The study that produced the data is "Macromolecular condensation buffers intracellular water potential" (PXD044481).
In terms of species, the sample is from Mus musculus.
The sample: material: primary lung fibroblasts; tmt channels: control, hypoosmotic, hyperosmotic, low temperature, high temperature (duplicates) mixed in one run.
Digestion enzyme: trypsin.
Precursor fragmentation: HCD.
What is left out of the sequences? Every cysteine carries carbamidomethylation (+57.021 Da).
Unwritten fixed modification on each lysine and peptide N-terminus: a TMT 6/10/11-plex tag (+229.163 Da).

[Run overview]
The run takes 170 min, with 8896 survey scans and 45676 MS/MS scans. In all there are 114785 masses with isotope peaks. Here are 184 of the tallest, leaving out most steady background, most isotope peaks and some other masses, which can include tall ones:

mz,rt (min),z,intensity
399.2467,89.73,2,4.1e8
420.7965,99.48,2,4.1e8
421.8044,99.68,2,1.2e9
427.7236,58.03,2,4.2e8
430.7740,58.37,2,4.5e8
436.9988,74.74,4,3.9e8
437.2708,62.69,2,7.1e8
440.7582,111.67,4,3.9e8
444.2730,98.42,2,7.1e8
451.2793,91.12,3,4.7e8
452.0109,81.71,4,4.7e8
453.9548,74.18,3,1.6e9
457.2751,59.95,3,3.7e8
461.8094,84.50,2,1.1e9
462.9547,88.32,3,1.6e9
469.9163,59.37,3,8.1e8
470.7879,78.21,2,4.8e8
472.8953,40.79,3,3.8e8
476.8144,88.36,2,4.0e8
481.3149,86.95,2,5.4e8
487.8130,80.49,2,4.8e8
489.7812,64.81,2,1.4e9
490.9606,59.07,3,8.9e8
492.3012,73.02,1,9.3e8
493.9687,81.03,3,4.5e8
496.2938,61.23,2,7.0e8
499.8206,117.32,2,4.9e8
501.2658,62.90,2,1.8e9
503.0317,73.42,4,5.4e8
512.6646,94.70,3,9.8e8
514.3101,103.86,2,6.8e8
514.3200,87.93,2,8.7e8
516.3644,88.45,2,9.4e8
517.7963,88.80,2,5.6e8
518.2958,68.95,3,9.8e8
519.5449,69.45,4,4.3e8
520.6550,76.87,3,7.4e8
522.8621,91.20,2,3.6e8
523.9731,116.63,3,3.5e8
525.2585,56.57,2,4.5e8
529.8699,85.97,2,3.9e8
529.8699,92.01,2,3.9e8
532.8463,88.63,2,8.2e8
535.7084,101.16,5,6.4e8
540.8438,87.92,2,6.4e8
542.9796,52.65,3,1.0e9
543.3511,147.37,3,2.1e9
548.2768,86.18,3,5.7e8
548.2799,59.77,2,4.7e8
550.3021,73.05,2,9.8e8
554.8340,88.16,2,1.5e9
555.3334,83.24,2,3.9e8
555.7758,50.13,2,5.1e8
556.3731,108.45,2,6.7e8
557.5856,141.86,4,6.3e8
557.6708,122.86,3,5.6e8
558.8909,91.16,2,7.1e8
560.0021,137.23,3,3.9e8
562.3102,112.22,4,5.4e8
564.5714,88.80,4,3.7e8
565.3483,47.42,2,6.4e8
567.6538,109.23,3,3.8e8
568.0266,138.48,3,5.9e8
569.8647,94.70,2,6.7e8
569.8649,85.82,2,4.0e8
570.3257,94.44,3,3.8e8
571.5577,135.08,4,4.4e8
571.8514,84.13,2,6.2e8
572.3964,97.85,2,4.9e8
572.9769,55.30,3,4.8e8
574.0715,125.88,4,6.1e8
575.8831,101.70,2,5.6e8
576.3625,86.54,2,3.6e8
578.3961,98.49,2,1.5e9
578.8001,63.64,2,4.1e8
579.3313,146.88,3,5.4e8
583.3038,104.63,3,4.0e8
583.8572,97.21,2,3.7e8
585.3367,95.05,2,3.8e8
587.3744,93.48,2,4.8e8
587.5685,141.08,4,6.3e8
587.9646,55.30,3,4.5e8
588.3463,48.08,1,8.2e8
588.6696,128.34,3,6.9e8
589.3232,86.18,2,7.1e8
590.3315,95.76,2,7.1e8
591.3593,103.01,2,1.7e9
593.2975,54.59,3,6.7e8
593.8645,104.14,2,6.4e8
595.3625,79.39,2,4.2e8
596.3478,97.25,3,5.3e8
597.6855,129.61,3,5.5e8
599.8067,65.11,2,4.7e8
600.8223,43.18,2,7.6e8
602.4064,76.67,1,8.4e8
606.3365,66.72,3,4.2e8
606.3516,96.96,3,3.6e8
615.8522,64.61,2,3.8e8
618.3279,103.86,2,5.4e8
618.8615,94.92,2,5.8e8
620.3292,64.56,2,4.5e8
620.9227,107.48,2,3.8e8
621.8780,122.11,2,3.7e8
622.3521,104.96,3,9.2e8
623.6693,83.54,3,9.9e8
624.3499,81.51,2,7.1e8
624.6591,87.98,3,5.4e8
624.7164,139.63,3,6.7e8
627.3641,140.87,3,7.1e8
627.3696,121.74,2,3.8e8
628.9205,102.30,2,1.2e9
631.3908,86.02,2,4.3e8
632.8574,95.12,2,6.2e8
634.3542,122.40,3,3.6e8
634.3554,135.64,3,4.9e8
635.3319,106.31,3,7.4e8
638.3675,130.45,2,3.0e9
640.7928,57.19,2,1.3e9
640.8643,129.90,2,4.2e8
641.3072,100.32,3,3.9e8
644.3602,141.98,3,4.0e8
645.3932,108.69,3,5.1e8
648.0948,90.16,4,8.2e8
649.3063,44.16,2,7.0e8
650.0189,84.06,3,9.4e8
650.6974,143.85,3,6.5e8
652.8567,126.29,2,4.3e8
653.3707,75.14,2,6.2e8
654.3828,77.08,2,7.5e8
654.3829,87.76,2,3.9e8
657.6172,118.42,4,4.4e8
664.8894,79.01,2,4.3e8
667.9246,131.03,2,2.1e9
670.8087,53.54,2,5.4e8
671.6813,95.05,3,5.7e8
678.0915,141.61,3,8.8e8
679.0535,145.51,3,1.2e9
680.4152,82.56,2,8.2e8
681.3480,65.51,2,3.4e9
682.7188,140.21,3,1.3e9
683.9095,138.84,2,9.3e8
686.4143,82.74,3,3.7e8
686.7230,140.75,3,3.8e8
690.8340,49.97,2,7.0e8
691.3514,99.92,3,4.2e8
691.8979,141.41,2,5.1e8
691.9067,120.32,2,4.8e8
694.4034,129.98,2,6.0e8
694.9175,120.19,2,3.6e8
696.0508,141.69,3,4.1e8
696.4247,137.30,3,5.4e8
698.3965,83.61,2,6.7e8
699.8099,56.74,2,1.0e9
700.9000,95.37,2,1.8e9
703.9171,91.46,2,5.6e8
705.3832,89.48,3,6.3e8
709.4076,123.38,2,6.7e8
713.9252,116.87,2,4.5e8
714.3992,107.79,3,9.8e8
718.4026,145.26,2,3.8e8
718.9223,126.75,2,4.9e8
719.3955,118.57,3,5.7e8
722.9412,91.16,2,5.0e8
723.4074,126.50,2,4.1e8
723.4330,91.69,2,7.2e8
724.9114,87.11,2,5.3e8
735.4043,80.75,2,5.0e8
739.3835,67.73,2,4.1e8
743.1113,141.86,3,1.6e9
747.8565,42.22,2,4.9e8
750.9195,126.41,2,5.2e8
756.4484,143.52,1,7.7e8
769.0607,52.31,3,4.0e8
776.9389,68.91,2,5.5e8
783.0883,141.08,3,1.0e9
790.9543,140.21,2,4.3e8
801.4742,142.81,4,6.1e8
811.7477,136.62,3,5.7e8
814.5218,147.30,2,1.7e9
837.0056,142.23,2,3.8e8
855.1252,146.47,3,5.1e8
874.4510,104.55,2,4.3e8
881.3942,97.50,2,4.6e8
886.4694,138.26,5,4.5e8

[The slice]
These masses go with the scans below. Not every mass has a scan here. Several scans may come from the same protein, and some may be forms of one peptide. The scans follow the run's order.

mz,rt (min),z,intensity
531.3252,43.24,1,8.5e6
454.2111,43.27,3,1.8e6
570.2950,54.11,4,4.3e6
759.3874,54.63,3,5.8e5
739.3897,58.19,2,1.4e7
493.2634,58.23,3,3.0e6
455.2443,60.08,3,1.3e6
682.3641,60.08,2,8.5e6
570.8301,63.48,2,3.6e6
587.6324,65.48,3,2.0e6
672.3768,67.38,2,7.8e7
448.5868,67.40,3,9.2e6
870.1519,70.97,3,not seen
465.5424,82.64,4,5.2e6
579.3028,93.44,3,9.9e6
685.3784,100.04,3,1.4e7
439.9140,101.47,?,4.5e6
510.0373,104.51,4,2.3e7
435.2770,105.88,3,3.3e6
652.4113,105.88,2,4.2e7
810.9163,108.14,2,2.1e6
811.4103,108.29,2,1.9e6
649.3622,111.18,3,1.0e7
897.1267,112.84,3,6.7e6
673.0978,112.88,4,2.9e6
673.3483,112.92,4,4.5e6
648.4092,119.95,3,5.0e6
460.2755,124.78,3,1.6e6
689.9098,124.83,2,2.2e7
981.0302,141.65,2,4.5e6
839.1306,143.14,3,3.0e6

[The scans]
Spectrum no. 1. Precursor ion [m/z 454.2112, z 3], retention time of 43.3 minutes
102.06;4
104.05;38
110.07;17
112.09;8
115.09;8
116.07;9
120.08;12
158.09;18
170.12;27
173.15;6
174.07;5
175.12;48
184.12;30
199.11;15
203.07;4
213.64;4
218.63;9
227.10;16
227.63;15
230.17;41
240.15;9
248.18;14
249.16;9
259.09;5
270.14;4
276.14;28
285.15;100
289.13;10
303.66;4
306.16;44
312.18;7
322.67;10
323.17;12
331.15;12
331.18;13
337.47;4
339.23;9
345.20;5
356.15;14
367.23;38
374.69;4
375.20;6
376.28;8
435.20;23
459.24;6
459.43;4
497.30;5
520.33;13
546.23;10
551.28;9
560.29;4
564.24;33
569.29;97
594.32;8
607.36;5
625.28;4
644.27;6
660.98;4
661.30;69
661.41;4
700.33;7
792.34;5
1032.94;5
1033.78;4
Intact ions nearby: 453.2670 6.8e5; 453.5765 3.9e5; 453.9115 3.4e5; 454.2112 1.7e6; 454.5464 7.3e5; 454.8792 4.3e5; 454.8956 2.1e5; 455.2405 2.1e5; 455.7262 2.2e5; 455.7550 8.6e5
Identified fragments:
immonium E 102.06
immonium M 104.05
immonium H 110.07
immonium R-NH3 112.09
y1-NH3 158.09
y1 175.12
b1++ 184.12
internal-PE-CO 199.11
internal-SD 203.07
b2-H2O++ 218.63
internal-PE 227.10
b2++ 227.63
intact tag 230.17
internal-EE 259.09
b3-H2O++ 276.14
b3++ 285.15
y2-NH3 289.13
y2 306.16
y5++ 331.15
a1 339.23
internal-PEE 356.15
b1 367.23
y3 435.20
y4-H2O 546.23
b3-H2O 551.28
y4 564.24
b3 569.29
y5-NH3 644.27
y5 661.30
b4 700.33
y6 792.34
Sequence: HSDMPEEMR
Match confidence: 0.99
From: Dynein axonemal light chain 4 (Dnal4, Q9DCM4)

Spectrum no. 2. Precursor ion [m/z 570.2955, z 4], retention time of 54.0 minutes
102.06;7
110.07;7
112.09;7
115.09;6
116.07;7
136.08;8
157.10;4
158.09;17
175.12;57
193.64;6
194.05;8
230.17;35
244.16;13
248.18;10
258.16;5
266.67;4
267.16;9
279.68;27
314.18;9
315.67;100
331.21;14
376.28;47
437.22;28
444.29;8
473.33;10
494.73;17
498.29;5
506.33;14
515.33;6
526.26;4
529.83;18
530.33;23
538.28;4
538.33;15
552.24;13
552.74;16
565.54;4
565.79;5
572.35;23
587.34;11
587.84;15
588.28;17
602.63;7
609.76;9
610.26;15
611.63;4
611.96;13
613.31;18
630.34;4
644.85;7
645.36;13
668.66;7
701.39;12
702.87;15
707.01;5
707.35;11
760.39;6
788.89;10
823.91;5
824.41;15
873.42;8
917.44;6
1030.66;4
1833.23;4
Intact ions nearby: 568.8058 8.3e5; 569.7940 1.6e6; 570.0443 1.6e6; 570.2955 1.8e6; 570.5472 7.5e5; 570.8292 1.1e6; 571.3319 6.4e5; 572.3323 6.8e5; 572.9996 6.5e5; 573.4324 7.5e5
Identified fragments:
immonium E 102.06
immonium R-NH3 112.09
internal-GV 157.10
y1-NH3 158.09
y1 175.12
b1++ 193.64
intact tag 230.17
b2++ 258.16
y3-NH3 314.18
b3++ 315.67
y3 331.21
b6++ 437.22
y4 444.29
b7++ 494.73
b2-NH3 498.29
y5 515.33
y8++ 529.83
y8++ isotope 530.33
b8++ 552.24
b8++ isotope 552.74
p-NH3++++ 565.54
p-NH3++++ isotope 565.79
y6 572.35
y9++ 587.34
y9++ isotope 587.84
b9++ 609.76
b9++ isotope 610.26
b13+++ 611.63
b13+++ isotope 611.96
b3-NH3 613.31
b3 630.34
y10++ 644.85
y10++ isotope 645.36
y7 701.39
y14++ 823.91
y14++ isotope 824.41
b6 873.42
Sequence: REDAGDDDDKEGAIGVR via the M+2 peak
Match confidence: 0.99
From: Probable ATP-dependent RNA helicase DDX47 (Ddx47, Q9CWX9)

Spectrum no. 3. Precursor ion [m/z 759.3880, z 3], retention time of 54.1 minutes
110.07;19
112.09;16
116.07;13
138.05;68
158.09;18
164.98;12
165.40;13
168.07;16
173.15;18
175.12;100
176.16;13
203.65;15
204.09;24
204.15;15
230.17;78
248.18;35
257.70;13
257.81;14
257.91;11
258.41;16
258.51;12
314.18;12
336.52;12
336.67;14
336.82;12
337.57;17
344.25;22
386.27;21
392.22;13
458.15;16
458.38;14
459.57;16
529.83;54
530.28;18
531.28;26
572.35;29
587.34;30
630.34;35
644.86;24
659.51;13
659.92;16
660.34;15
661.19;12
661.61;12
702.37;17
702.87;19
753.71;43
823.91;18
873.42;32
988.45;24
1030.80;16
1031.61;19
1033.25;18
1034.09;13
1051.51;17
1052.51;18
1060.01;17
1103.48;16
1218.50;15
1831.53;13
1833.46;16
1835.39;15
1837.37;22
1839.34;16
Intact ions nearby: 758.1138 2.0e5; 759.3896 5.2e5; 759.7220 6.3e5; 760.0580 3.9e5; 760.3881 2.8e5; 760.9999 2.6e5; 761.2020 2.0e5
Identified fragments:
immonium R-NH3 112.09
y1-NH3 158.09
y1 175.12
intact tag 230.17
y3-NH3 314.18
b1 386.27
y8++ 529.83
y6 572.35
y9++ 587.34
b3 630.34
y10++ 644.86
y11++ 702.37
y11++ isotope 702.87
p-NH3+++ 753.71
y14++ 823.91
b6 873.42
b7 988.45
b8 1103.48
b9 1218.50
Sequence: REDAGDDDDKEGAIGVR
Match confidence: 0.99
From: Probable ATP-dependent RNA helicase DDX47 (Ddx47, Q9CWX9)

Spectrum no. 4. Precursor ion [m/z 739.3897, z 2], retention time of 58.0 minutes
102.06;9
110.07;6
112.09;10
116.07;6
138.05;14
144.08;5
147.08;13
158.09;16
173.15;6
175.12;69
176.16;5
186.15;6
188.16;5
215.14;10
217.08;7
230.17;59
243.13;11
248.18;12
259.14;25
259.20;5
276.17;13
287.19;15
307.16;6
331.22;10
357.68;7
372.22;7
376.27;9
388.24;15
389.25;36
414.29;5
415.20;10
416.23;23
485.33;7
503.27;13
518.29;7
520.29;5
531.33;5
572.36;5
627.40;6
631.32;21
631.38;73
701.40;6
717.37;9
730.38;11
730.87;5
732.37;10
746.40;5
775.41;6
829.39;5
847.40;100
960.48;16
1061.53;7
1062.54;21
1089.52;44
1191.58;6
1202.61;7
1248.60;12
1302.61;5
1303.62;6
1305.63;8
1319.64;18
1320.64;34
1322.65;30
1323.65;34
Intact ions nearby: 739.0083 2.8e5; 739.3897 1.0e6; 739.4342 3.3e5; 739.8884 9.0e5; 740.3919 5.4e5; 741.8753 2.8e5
Identified fragments:
immonium E 102.06
immonium R-NH3 112.09
y1-NH3 158.09
y1 175.12
internal-IT 215.14
internal-ES 217.08
intact tag 230.17
internal-IE 243.13
y2-NH3 259.14
a1 259.20
y2 276.17
b1 287.19
y3-NH3 372.22
a2 388.24
y3 389.25
b2 416.23
b3 503.27
y4 518.29
b4 631.32
y5 631.38
p-H2O++ 730.38
p-NH3++ 730.87
b5 732.37
y6 746.40
b6-H2O 829.39
b6 847.40
b7 960.48
a8 1061.53
y9 1062.54
b8 1089.52
y10 1191.58
b9 1202.61
Sequence: GESQTDIEITR
Match confidence: 0.99
From: T-complex protein 1 subunit gamma (Cct3, P80318)

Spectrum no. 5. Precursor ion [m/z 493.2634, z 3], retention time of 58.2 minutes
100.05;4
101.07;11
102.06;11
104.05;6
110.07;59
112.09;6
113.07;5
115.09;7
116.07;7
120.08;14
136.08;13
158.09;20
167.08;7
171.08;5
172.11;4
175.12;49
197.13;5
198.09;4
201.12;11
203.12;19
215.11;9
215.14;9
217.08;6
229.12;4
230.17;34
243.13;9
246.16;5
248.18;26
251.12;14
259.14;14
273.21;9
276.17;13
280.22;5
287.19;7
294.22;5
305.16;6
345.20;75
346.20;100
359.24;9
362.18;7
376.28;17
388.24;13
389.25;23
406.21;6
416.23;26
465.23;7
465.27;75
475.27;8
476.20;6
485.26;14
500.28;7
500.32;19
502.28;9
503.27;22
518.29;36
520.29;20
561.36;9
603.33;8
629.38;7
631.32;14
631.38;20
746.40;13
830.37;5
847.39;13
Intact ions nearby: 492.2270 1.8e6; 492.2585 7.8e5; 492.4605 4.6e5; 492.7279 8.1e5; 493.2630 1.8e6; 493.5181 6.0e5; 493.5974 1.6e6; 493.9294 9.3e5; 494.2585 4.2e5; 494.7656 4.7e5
Same neutral mass as scan 4, at another charge and at about the same time. Recurring here: that scan's b3, b4, y1, y2, y3, y4, y5 and y6.
Identified fragments:
immonium Q 101.07
immonium E 102.06
immonium R-NH3 112.09
y1-NH3 158.09
y1 175.12
intact tag 230.17
y2-NH3 259.14
y2 276.17
b1 287.19
a2 388.24
y3 389.25
b2 416.23
a3 475.27
b3-H2O 485.26
y4-H2O 500.28
b3 503.27
y4 518.29
a4 603.33
b4 631.32
y5 631.38
y6 746.40
b6-NH3 830.37
Sequence: GESQTDIEITR
Match confidence: 0.90
From: T-complex protein 1 subunit gamma (Cct3, P80318)

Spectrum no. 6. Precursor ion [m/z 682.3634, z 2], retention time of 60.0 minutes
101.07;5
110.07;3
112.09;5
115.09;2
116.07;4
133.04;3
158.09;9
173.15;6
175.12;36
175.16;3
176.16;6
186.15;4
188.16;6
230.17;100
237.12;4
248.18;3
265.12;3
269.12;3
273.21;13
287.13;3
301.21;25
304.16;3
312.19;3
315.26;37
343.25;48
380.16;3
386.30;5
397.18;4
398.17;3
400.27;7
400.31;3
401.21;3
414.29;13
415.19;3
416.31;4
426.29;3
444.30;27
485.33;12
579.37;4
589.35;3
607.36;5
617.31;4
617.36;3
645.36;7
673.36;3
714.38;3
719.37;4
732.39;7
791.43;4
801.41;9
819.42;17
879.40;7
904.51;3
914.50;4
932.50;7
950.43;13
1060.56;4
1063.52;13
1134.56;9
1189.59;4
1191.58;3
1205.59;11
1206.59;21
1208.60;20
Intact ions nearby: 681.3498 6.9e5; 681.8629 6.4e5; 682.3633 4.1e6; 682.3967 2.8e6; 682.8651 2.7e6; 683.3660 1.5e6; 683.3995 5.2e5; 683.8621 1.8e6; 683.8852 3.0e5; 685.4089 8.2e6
Identified fragments:
immonium Q 101.07
immonium R-NH3 112.09
immonium C(cam) 133.04
y1-NH3 158.09
y1 175.12
intact tag 230.17
a1 273.21
y2-NH3 287.13
b1 301.21
y2 304.16
a2 386.30
b2 414.29
y3-NH3 415.19
b3 485.33
a4 617.36
b4 645.36
p-H2O++ 673.36
b5-H2O 714.38
y6 719.37
b5 732.39
a6 791.43
b6-H2O 801.41
b6 819.42
y7 879.40
a7 904.51
b7-H2O 914.50
b7 932.50
y8 950.43
b8 1060.56
y9 1063.52
Sequence: ALACSSLQER
Match confidence: 0.99
From: Amyloid beta precursor protein binding family B member 2 (Apbb2, Q9DBR4)

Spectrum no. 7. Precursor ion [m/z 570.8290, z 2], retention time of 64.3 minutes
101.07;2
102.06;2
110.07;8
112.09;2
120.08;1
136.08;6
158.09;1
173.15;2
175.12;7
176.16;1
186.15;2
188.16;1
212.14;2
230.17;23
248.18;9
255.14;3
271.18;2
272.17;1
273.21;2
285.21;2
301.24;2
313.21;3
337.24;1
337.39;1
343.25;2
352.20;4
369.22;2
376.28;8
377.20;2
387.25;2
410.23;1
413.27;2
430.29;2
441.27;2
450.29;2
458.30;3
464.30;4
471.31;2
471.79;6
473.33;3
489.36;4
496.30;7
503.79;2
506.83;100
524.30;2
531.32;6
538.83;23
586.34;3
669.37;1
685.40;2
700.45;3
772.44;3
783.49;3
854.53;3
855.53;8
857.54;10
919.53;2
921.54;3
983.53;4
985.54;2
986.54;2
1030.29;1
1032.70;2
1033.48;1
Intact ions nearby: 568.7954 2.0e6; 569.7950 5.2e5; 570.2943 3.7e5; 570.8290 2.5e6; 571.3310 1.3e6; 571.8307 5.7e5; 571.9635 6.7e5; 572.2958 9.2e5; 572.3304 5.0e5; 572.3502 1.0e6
Identified fragments:
immonium R-NH3 112.09
y1-NH3 158.09
y1 175.12
intact tag 230.17
y2-NH3 255.14
y2 272.17
b1 343.25
y3-NH3 352.20
y3 369.22
b2 430.29
b5 685.40
b6 772.44
Sequence: LSPSASPPR
Match confidence: 0.90
From: Serine/arginine repetitive matrix protein 1 (Srrm1, Q52KI8)

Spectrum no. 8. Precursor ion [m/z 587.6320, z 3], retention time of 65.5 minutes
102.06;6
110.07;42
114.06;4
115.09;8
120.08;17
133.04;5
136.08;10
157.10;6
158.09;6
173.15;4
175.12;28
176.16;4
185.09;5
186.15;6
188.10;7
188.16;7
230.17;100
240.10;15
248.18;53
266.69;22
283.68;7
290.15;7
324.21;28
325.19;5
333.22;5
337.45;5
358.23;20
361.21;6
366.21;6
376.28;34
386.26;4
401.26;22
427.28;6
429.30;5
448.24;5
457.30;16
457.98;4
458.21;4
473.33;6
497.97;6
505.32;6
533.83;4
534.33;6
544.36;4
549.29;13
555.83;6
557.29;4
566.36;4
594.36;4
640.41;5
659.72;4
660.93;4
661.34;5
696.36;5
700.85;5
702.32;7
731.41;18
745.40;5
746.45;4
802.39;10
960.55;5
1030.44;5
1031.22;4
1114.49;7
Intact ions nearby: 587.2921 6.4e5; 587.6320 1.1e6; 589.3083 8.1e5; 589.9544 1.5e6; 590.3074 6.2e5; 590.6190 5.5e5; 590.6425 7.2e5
Identified fragments:
immonium E 102.06
immonium F 120.08
intact tag 230.17
y2++ 266.69
y3++ 324.21
a1 333.22
b1 361.21
y1 376.28
b2 448.24
b3 549.29
b4 696.36
y10++ 700.85
y4-NH3 745.40
b8 1114.49
Sequence: MSTFSSEDDRK
Match confidence: 0.99
From: DNA polymerase kappa (Polk, Q9QUG2)

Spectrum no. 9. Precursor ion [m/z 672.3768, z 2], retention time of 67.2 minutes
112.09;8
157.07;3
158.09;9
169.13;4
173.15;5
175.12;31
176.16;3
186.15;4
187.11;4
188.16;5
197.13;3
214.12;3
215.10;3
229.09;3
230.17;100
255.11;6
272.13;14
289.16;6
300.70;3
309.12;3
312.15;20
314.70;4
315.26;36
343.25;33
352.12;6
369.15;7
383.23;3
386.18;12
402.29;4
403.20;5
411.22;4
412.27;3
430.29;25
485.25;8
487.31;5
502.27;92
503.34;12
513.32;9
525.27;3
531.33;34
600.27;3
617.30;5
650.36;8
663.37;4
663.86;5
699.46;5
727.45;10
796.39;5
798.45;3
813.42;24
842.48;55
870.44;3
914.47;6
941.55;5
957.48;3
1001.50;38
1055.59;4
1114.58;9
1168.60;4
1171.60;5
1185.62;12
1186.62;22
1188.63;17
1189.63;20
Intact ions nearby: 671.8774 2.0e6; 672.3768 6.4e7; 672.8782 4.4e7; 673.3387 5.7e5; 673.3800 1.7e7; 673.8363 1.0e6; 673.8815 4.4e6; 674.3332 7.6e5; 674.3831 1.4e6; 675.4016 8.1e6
Identified fragments:
immonium R-NH3 112.09
y1-NH3 158.09
internal-PV-CO 169.13
y1 175.12
internal-VD-CO 187.11
internal-PV 197.13
internal-VN 214.12
internal-VD 215.10
internal-NN 229.09
intact tag 230.17
y2-NH3 272.13
y2 289.16
internal-PVD 312.15
a1 315.26
b1 343.25
y3-NH3 386.18
a2 402.29
y3 403.20
internal-PVDV 411.22
b2-H2O 412.27
b2 430.29
y4-NH3 485.25
y4 502.27
a3 503.34
b3-H2O 513.32
internal-PVDVN 525.27
b3 531.33
y5-NH3 600.27
y5 617.30
p-H2O++ 663.37
p-NH3++ 663.86
a5 699.46
b5 727.45
y7-NH3 796.39
y7 813.42
b6 842.48
y8 914.47
b7 941.55
y9 1001.50
b8 1055.59
Sequence: ISTPVDVNNR
Match confidence: 0.99
From: T-complex protein 1 subunit gamma (Cct3, P80318)

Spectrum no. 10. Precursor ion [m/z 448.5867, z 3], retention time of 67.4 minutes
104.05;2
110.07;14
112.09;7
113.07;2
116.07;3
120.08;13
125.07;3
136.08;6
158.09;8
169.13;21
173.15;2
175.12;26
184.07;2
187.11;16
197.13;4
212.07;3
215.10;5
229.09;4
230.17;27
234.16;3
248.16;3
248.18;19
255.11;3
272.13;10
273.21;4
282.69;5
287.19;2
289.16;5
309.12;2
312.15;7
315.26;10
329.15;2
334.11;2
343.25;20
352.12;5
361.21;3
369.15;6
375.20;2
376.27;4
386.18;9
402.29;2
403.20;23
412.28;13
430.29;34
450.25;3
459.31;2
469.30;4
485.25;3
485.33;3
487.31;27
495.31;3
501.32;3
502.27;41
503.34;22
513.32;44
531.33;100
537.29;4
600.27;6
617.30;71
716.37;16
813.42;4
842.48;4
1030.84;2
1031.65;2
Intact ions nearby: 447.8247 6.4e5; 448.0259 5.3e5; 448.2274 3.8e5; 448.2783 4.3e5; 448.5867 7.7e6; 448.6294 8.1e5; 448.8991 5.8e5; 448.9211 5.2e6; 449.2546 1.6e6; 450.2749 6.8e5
The same neutral mass as scan 9, in a different charge state and at about the same time. Shared peaks include that scan's b3, b6, y1, y2, y3, y4, y5 and y7.
Identified fragments:
immonium R-NH3 112.09
y1-NH3 158.09
internal-PV-CO 169.13
y1 175.12
internal-VD-CO 187.11
internal-PV 197.13
internal-VD 215.10
internal-NN 229.09
intact tag 230.17
y2-NH3 272.13
y2 289.16
internal-PVD 312.15
a1 315.26
internal-DVN 329.15
b1 343.25
y3-NH3 386.18
a2 402.29
y3 403.20
b2-H2O 412.28
b2 430.29
y4-NH3 485.25
y4 502.27
a3 503.34
b3-H2O 513.32
b3 531.33
y5-NH3 600.27
y5 617.30
y6 716.37
y7 813.42
b6 842.48
Sequence: ISTPVDVNNR
Match confidence: 0.99
From: T-complex protein 1 subunit gamma (Cct3, P80318)

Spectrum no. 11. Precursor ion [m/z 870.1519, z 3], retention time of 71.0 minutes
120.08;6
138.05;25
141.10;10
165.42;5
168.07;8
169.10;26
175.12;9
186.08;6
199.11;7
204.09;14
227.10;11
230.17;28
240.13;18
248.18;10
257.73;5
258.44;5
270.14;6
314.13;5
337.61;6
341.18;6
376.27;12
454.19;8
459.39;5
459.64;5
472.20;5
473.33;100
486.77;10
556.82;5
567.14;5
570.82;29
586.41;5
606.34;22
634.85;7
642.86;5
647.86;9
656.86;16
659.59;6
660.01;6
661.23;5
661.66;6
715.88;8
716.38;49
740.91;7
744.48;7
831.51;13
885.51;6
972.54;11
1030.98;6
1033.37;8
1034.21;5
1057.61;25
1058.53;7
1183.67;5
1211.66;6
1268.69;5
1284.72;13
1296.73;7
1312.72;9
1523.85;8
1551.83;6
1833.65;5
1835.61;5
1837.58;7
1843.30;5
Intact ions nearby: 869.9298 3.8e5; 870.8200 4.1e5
Identified fragments:
internal-PA-CO 141.10
internal-PA 169.10
internal-TP 199.11
internal-PE 227.10
intact tag 230.17
internal-PAA 240.13
internal-ATP 270.14
internal-PES 314.13
internal-PAAT 341.18
y1 376.27
internal-PESGT 472.20
y2 473.33
b9++ 486.77
b11++ 570.82
y3 586.41
b12++ 606.34
b13-H2O++ 647.86
b13++ 656.86
b15++ 740.91
y5 744.48
y6 831.51
b8 885.51
b9 972.54
y8 1057.61
a12 1183.67
b12 1211.66
a13 1284.72
y11 1296.73
b13 1312.72
a16 1523.85
b16 1551.83
Sequence: RAASAAGASPAATPAAPESGTIPK
Match confidence: 0.99
From: Alkyldihydroxyacetonephosphate synthase, peroxisomal (Agps, Q8C0I1)

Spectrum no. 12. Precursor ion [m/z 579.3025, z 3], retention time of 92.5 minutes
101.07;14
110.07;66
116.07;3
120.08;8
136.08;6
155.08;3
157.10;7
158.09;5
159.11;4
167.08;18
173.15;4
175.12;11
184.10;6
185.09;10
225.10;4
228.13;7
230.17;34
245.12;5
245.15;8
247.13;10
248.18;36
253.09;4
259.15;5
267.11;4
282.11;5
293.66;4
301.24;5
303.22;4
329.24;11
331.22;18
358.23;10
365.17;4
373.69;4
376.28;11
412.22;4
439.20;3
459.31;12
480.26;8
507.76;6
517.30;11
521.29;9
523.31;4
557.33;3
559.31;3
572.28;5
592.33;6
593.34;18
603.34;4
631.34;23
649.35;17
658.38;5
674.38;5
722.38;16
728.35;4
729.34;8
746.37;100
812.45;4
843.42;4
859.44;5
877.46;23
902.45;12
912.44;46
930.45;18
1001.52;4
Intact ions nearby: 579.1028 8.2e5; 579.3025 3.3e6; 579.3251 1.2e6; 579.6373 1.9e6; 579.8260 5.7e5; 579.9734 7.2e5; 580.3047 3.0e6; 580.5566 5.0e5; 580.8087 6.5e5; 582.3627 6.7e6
Identified fragments:
immonium Q 101.07
immonium H 110.07
immonium F 120.08
immonium Y 136.08
y1-NH3 158.09
y1 175.12
intact tag 230.17
y2-NH3 245.12
b1 358.23
y4 480.26
b7++ 507.76
b2 521.29
b8++ 572.28
b3 592.33
y5 593.34
b4-H2O 631.34
b4 649.35
y6 722.38
y7 859.44
b6 877.46
Sequence: QYAGLDHELAFSR
Match confidence: 0.99
From: Sigma non-opioid intracellular receptor 1 (Sigmar1, O55242)

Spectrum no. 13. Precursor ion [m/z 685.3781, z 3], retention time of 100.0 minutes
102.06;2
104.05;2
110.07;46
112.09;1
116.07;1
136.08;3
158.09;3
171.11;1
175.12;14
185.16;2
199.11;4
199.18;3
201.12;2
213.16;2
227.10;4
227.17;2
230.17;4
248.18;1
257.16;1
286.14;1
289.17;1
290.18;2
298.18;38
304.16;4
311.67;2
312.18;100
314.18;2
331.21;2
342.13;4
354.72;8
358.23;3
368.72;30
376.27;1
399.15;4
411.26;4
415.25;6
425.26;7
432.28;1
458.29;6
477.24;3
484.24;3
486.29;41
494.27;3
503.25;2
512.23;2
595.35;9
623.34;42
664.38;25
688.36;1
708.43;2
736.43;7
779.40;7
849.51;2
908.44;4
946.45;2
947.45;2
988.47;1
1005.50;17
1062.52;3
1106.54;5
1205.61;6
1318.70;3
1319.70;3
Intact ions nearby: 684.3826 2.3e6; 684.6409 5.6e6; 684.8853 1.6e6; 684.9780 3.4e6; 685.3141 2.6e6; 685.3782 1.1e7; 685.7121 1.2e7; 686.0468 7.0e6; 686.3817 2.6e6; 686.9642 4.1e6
Identified fragments:
immonium E 102.06
immonium H 110.07
immonium R-NH3 112.09
immonium Y 136.08
y1-NH3 158.09
internal-GI 171.11
y1 175.12
internal-IV-CO 185.16
internal-TP 199.11
internal-II-CO 199.18
internal-VT 201.12
internal-IV 213.16
internal-PE 227.10
internal-II 227.17
intact tag 230.17
y2-NH3 257.16
internal-DGI 286.14
b4++ 312.18
y3-NH3 314.18
y3 331.21
internal-PED 342.13
b1 358.23
b5++ 368.72
internal-PEDG 399.15
internal-IVTP 411.26
b2 415.25
b6++ 425.26
a3 458.29
y4-NH3 477.24
b3 486.29
y4 494.27
y9++ 503.25
internal-PEDGI 512.23
a4 595.35
b4 623.34
y6 664.38
a5 708.43
b5 736.43
y7 779.40
b6 849.51
y8 908.44
y9-NH3 988.47
y9 1005.50
y10 1106.54
y11 1205.61
y12 1318.70
y12 isotope 1319.70
Sequence: QGAHIIVTPEDGIYGVR
Match confidence: 0.99
From: Pantetheinase (Vnn1, Q9Z0K8)

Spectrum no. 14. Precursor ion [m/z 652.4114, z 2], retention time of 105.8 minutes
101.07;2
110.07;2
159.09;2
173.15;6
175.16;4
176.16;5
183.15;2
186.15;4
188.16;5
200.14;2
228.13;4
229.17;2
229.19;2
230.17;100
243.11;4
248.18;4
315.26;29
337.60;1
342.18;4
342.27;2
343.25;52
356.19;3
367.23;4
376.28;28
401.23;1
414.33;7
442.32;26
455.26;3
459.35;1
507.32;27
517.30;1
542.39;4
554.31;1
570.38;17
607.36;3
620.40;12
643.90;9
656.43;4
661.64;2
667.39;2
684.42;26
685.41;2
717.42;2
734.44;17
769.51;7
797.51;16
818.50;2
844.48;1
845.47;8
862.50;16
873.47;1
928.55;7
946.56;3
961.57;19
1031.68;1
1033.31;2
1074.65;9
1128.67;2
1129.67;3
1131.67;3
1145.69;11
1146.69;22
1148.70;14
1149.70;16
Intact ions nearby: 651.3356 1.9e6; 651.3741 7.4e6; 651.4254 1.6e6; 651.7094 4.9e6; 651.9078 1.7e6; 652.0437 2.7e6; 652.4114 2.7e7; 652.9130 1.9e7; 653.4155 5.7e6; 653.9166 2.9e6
Identified fragments:
immonium Q 101.07
internal-VQ-CO 200.14
internal-VQ 228.13
intact tag 230.17
internal-QN 243.11
a1 315.26
internal-VQN 342.18
b1 343.25
internal-QNI 356.19
y1 376.28
a2 414.33
b2 442.32
internal-VQNI 455.26
y2 507.32
a3 542.39
b3 570.38
y3 620.40
p-NH3++ 643.90
a4 656.43
b4-NH3 667.39
b4 684.42
y4-NH3 717.42
y4 734.44
a5 769.51
b5 797.51
y5-NH3 845.47
y5 862.50
b6 928.55
y6 961.57
Sequence: LVQNIMK
Match confidence: 0.99
From: Cysteine desulfurase (Nfs1, Q9Z1J3)

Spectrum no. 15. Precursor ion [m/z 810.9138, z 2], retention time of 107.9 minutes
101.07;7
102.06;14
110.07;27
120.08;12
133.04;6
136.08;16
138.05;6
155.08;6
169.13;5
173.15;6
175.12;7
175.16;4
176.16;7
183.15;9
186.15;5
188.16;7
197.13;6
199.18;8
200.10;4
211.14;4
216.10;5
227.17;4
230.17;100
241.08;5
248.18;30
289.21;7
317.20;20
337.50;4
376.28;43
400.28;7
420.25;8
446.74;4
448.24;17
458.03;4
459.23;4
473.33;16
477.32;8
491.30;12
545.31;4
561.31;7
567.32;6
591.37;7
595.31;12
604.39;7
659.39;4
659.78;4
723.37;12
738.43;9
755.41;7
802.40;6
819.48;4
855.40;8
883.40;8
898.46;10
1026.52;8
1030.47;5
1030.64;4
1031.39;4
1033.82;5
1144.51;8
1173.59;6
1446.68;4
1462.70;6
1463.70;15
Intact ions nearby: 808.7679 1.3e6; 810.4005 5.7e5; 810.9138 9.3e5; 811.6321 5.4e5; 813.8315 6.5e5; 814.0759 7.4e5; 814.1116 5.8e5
Identified fragments:
immonium Q 101.07
immonium F 120.08
immonium C(cam) 133.04
intact tag 230.17
a1 289.21
b1 317.20
y1 376.28
a2 420.25
b2 448.24
y2 477.32
a3 567.32
y3 591.37
b3 595.31
b4 723.37
y4 738.43
p-NH3++ 802.40
a5 855.40
b5 883.40
y5 898.46
y6 1026.52
b6 1030.47
b7 1144.51
y7 1173.59
Sequence: SMFQCFNTK
Match confidence: 0.99
From: Maestro heat-like repeat-containing protein family member 1 (Mroh1, E0CZ22)

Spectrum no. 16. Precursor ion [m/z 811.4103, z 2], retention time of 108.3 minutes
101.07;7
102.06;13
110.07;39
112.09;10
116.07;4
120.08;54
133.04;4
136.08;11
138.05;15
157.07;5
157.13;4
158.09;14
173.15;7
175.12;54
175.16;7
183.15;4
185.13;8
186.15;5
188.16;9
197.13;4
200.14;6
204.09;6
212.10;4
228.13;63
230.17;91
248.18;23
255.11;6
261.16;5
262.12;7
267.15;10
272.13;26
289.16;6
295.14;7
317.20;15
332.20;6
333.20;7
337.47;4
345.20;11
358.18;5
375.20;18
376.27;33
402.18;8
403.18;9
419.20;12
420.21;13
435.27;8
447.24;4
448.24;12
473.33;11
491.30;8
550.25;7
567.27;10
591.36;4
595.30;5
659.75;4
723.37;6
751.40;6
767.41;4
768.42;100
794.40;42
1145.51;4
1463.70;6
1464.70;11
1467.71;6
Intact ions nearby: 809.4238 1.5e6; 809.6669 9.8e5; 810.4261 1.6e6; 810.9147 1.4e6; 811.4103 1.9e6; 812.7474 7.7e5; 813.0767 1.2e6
Identified fragments:
immonium Q 101.07
immonium F 120.08
immonium C(cam) 133.04
intact tag 230.17
b1 317.20
y1 376.27
b2 448.24
b4 723.37
Sequence: SMFQCFN(deam)TK
Match confidence: 0.35
Lower-ranked matches: SMFQCFNTK via the M+1 peak, 0.15; SMFQ(deam)CFNTK, 0.10; something unlisted, 0.40
From: Maestro heat-like repeat-containing protein family member 1 (Mroh1, E0CZ22), if the peptide is right

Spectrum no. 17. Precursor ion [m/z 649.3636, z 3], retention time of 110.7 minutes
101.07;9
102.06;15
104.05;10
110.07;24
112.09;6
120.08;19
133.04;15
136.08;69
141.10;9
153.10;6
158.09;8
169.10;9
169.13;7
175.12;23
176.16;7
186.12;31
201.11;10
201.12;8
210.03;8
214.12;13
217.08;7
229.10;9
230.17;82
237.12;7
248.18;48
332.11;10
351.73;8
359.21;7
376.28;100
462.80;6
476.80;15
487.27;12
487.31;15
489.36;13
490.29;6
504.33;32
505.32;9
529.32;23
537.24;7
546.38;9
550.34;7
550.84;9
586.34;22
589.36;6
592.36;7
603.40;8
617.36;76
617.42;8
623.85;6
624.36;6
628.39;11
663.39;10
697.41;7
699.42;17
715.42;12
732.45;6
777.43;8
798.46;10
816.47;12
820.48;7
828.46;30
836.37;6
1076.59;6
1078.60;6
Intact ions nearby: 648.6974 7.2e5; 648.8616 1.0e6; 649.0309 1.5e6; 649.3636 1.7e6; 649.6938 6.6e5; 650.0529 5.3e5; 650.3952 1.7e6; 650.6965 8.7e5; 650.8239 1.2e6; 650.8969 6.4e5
Identified fragments:
immonium Q 101.07
immonium E 102.06
immonium M 104.05
intact tag 230.17
b1 359.21
y1 376.28
b2 487.27
y2-H2O 487.31
y2 505.32
b3 586.34
y4 663.39
b4 699.42
y5 777.43
b5 828.46
Sequence: EQVLEPMLNGTEK
Match confidence: 0.90
From: DNA topoisomerase 2-alpha (Top2a, Q01320)

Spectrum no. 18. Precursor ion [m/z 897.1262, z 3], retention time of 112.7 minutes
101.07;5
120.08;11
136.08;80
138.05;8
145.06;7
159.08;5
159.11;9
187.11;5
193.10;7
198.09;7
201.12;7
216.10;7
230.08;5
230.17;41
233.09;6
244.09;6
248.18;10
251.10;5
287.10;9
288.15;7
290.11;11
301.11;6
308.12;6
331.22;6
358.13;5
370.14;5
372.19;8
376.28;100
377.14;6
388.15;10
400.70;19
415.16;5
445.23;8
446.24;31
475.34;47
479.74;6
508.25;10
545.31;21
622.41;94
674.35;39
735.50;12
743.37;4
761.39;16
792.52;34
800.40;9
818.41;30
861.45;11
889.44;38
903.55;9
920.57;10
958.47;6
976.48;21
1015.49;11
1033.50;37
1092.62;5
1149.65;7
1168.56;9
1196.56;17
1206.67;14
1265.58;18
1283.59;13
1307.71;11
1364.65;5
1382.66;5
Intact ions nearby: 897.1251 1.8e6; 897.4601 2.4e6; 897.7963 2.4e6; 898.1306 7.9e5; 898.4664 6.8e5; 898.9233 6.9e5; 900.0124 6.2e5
Identified fragments:
immonium Q 101.07
immonium F 120.08
immonium Y 136.08
internal-SG 145.06
internal-AS 159.08
internal-SV-CO 159.11
internal-SV 187.11
internal-SGA-H2O 198.09
internal-VT 201.12
internal-SGA 216.10
internal-GGD 230.08
intact tag 230.17
internal-YS-H2O 233.09
internal-DQ 244.09
internal-YS 251.10
internal-GGGD 287.10
internal-SVT 288.15
internal-SGY-H2O 290.11
internal-GDQ 301.11
internal-SGY 308.12
b1 331.22
internal-GGDQ 358.13
y1 376.28
b2 446.24
y2 475.34
b3 545.31
y3 622.41
b4 674.35
y4 735.50
b5-H2O 743.37
b5 761.39
y5 792.52
b6-H2O 800.40
b6 818.41
a7 861.45
b7 889.44
y6-NH3 903.55
y6 920.57
b8-H2O 958.47
b8 976.48
b9-H2O 1015.49
b9 1033.50
y8 1092.62
y9 1149.65
a10 1168.56
b10 1196.56
y10 1206.67
b11-H2O 1265.58
b11 1283.59
y11 1307.71
b12-H2O 1364.65
b12 1382.66
Sequence: TDVESGASGYSVTGGGDQGIFVK
Match confidence: 0.99
From: AHNAK nucleoprotein 2 (Ahnak2, A0A7N9VR94)

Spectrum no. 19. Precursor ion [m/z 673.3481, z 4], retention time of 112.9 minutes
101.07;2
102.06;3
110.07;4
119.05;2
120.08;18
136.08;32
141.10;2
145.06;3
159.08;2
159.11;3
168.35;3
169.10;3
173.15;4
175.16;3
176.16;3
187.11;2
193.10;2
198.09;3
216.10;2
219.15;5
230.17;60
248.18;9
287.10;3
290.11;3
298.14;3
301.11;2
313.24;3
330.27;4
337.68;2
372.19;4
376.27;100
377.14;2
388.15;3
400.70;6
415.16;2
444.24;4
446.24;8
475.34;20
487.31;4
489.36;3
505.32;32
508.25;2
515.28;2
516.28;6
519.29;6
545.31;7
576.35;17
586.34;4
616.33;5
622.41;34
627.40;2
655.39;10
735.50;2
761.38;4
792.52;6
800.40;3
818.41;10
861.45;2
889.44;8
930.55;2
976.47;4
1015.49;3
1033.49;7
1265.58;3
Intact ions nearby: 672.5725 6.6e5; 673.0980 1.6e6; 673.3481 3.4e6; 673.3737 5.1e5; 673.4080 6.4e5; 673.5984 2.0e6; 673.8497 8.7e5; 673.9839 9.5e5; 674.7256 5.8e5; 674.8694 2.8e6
Identified fragments:
immonium Q 101.07
immonium E 102.06
immonium F 120.08
immonium Y 136.08
internal-SG 145.06
internal-AS 159.08
internal-SV-CO 159.11
internal-SV-H2O 169.10
internal-SV 187.11
internal-SGA-H2O 198.09
internal-SGA 216.10
intact tag 230.17
internal-GGGD 287.10
internal-GDQ 301.11
y1 376.27
b2 446.24
y2 475.34
b3 545.31
y3 622.41
b5 761.38
y5 792.52
b6-H2O 800.40
b6 818.41
a7 861.45
b7 889.44
b8 976.47
b9-H2O 1015.49
b9 1033.49
b11-H2O 1265.58
Sequence: TDVESGASGYSVTGGGDQGIFVK via the M+1 peak
Match confidence: 0.99
From: AHNAK nucleoprotein 2 (Ahnak2, A0A7N9VR94)

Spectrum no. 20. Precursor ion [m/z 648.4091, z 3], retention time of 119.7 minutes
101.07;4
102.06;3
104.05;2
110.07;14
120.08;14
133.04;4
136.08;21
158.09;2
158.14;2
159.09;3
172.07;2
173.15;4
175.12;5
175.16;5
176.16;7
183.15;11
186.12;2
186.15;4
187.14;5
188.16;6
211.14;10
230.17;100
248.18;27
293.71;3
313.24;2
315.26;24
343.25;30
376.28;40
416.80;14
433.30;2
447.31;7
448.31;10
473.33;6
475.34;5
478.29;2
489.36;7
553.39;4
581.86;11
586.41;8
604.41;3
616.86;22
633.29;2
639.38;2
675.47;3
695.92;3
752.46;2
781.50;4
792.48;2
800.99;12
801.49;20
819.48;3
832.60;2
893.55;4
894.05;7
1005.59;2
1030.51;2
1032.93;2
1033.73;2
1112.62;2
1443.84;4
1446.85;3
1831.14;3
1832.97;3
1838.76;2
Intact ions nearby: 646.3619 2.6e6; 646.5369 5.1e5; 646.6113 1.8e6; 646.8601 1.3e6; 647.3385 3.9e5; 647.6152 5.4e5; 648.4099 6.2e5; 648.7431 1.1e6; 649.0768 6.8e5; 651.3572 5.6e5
Identified fragments:
intact tag 230.17
a1 315.26
b1 343.25
y1 376.28
y3++ 416.80
y2 475.34
b3 553.39
y6++ 581.86
y7++ 639.38
y8++ 695.92
y9++ 752.46
b5 781.50
y10++ 800.99
y10++ isotope 801.49
y3 832.60
Sequence: LPLLDTNDKVK
Match confidence: 0.99
From: Maestro heat-like repeat-containing protein family member 1 (Mroh1, E0CZ22)

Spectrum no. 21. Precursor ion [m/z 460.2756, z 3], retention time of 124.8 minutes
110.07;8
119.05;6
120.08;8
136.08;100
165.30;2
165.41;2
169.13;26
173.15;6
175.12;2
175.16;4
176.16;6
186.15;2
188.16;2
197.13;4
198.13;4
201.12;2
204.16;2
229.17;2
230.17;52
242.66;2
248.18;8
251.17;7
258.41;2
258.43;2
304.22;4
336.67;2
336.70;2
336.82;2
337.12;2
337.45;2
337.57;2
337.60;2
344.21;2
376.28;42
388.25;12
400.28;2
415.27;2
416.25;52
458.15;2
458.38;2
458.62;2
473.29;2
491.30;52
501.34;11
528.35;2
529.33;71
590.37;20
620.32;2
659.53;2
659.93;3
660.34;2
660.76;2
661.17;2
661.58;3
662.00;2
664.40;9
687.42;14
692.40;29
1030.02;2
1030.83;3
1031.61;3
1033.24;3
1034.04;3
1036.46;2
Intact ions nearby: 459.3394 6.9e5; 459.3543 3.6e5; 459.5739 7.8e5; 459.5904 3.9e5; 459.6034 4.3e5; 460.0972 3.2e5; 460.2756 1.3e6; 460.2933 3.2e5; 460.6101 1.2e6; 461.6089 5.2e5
Identified fragments:
immonium Y 136.08
internal-PV-CO 169.13
internal-PV 197.13
intact tag 230.17
y4++ 344.21
y1 376.28
a1 388.25
b1 416.25
y2-H2O 473.29
y2 491.30
a2 501.34
b2 529.33
y3 590.37
a3 664.40
y4 687.42
b3 692.40
Sequence: WLYPVDK
Match confidence: 0.99
From: Lipid scramblase CLPTM1L (Clptm1l, Q8BXA5)

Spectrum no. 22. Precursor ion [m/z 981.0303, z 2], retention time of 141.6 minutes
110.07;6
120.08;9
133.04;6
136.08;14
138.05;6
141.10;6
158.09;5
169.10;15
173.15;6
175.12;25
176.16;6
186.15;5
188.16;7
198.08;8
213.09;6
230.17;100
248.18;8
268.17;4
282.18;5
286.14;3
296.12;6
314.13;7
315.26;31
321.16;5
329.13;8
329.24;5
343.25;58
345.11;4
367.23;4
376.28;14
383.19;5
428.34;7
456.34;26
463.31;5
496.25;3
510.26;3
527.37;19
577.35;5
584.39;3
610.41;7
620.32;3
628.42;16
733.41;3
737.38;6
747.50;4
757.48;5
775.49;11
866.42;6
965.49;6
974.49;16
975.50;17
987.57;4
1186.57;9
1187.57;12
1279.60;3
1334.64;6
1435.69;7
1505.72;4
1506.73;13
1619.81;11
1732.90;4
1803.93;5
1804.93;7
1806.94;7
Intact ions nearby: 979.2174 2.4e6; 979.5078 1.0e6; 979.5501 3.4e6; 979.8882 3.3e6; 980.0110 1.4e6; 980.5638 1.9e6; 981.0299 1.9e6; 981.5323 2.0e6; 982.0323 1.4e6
Identified fragments:
immonium F 120.08
immonium Y 136.08
y1-NH3 158.09
y1 175.12
internal-PD 213.09
intact tag 230.17
internal-PDT-H2O 296.12
internal-PDT 314.13
a1 315.26
y2-NH3 321.16
b1 343.25
a2 428.34
b2 456.34
y4 496.25
b3 527.37
b4-H2O 610.41
b4 628.42
a5 747.50
b5-H2O 757.48
b5 775.49
y8 974.49
y8 isotope 975.50
b7 987.57
y10 1186.57
y10 isotope 1187.57
y13 1505.72
Sequence: LIATFPDTLTYSAYR
Match confidence: 0.99
From: Integrin alpha-6 (Itga6, Q61739)

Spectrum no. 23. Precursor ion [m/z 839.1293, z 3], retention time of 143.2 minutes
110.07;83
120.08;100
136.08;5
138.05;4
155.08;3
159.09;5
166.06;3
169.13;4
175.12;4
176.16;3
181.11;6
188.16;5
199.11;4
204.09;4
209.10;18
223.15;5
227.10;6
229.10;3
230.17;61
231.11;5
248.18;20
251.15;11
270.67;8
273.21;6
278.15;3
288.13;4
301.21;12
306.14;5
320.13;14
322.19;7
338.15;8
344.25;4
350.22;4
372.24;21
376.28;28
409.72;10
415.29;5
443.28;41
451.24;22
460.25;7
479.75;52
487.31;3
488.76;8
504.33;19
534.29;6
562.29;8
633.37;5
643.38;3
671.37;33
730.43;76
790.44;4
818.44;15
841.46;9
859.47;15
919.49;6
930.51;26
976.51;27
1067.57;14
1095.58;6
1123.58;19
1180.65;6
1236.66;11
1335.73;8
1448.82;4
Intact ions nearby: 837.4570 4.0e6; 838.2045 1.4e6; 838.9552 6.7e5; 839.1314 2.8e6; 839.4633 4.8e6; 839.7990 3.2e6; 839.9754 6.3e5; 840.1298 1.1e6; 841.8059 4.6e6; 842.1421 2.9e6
Identified fragments:
immonium H 110.07
immonium F 120.08
internal-HA-CO 181.11
internal-EP-CO 199.11
internal-HA 209.10
internal-LH-CO 223.15
internal-EP 227.10
internal-PM 229.10
intact tag 230.17
internal-LH 251.15
a1 273.21
internal-FTG-H2O 288.13
b1 301.21
internal-FTG 306.14
internal-HAE-H2O 320.13
internal-LHA 322.19
internal-HAE 338.15
a2 344.25
internal-VLH 350.22
b2 372.24
y1 376.28
a3 415.29
b3 443.28
y2-NH3 487.31
y2 504.33
y7++ 534.29
y3 633.37
a5 643.38
b5 671.37
y4 730.43
y12-NH3++ 790.44
b6 818.44
y5-H2O 841.46
y5 859.47
b7 919.49
y6 930.51
b8 976.51
y7 1067.57
a9 1095.58
b9 1123.58
y8 1180.65
b10 1236.66
b11 1335.73
b12 1448.82
Sequence: AAAPMFTGFLVLHAEPEQK
Match confidence: 0.99
From: Maestro heat-like repeat-containing protein family member 1 (Mroh1, E0CZ22)

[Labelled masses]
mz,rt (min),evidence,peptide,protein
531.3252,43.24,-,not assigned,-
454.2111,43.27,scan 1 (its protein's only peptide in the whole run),HSDMPEEMR,Dnal4 (rests on one peptide)
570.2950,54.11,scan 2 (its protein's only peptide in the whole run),REDAGDDDDKEGAIGVR via the M+2 peak,Ddx47 (rests on one peptide)
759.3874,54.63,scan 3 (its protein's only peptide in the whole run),REDAGDDDDKEGAIGVR,Ddx47 (rests on one peptide)
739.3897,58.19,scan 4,GESQTDIEITR,Cct3
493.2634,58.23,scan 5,GESQTDIEITR,Cct3
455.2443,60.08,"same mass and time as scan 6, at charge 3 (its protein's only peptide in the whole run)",ALACSSLQER,Apbb2 (rests on one peptide)
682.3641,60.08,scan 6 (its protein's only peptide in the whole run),ALACSSLQER,Apbb2 (rests on one peptide)
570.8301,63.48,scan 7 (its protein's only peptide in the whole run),LSPSASPPR,Srrm1 (rests on one peptide)
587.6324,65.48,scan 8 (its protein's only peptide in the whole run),MSTFSSEDDRK,Polk (rests on one peptide)
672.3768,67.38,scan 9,ISTPVDVNNR,Cct3
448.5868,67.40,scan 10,ISTPVDVNNR,Cct3
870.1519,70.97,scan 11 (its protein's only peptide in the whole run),RAASAAGASPAATPAAPESGTIPK,Agps (rests on one peptide)
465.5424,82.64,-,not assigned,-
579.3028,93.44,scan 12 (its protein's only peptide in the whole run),QYAGLDHELAFSR,Sigmar1 (rests on one peptide)
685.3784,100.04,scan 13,QGAHIIVTPEDGIYGVR,Vnn1
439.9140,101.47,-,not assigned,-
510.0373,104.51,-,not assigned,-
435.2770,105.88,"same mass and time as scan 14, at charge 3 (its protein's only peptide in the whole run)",LVQNIMK,Nfs1 (rests on one peptide)
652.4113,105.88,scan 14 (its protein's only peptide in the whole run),LVQNIMK,Nfs1 (rests on one peptide)
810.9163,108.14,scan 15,SMFQCFNTK,Mroh1
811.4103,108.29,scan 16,SMFQCFN(deam)TK (only a guess),"Mroh1, if the peptide is right"
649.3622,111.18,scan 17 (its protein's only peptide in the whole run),EQVLEPMLNGTEK,Top2a (rests on one peptide)
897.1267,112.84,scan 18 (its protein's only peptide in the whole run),TDVESGASGYSVTGGGDQGIFVK,Ahnak2 (rests on one peptide)
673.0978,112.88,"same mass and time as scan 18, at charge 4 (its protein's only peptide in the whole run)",TDVESGASGYSVTGGGDQGIFVK,Ahnak2 (rests on one peptide)
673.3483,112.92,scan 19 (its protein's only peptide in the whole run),TDVESGASGYSVTGGGDQGIFVK via the M+1 peak,Ahnak2 (rests on one peptide)
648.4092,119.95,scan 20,LPLLDTNDKVK,Mroh1
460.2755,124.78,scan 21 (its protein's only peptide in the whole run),WLYPVDK,Clptm1l (rests on one peptide)
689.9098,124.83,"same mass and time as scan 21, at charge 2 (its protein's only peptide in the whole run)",WLYPVDK,Clptm1l (rests on one peptide)
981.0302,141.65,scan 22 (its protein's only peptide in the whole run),LIATFPDTLTYSAYR,Itga6 (rests on one peptide)
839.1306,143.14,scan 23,AAAPMFTGFLVLHAEPEQK,Mroh1

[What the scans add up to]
- Scans 4, 5, 9 and 10: 2 peptides of T-complex protein 1 subunit gamma (Cct3, P80318). These scans cover residues 140-149 and 250-260 of its 545 residues.
- Scans 15, 20 and 23: 3 peptides of Maestro heat-like repeat-containing protein family member 1 (Mroh1, E0CZ22). These scans cover residues 397-407, 766-774 and 1584-1602 of its 1640 residues. Scan 16 may belong here too.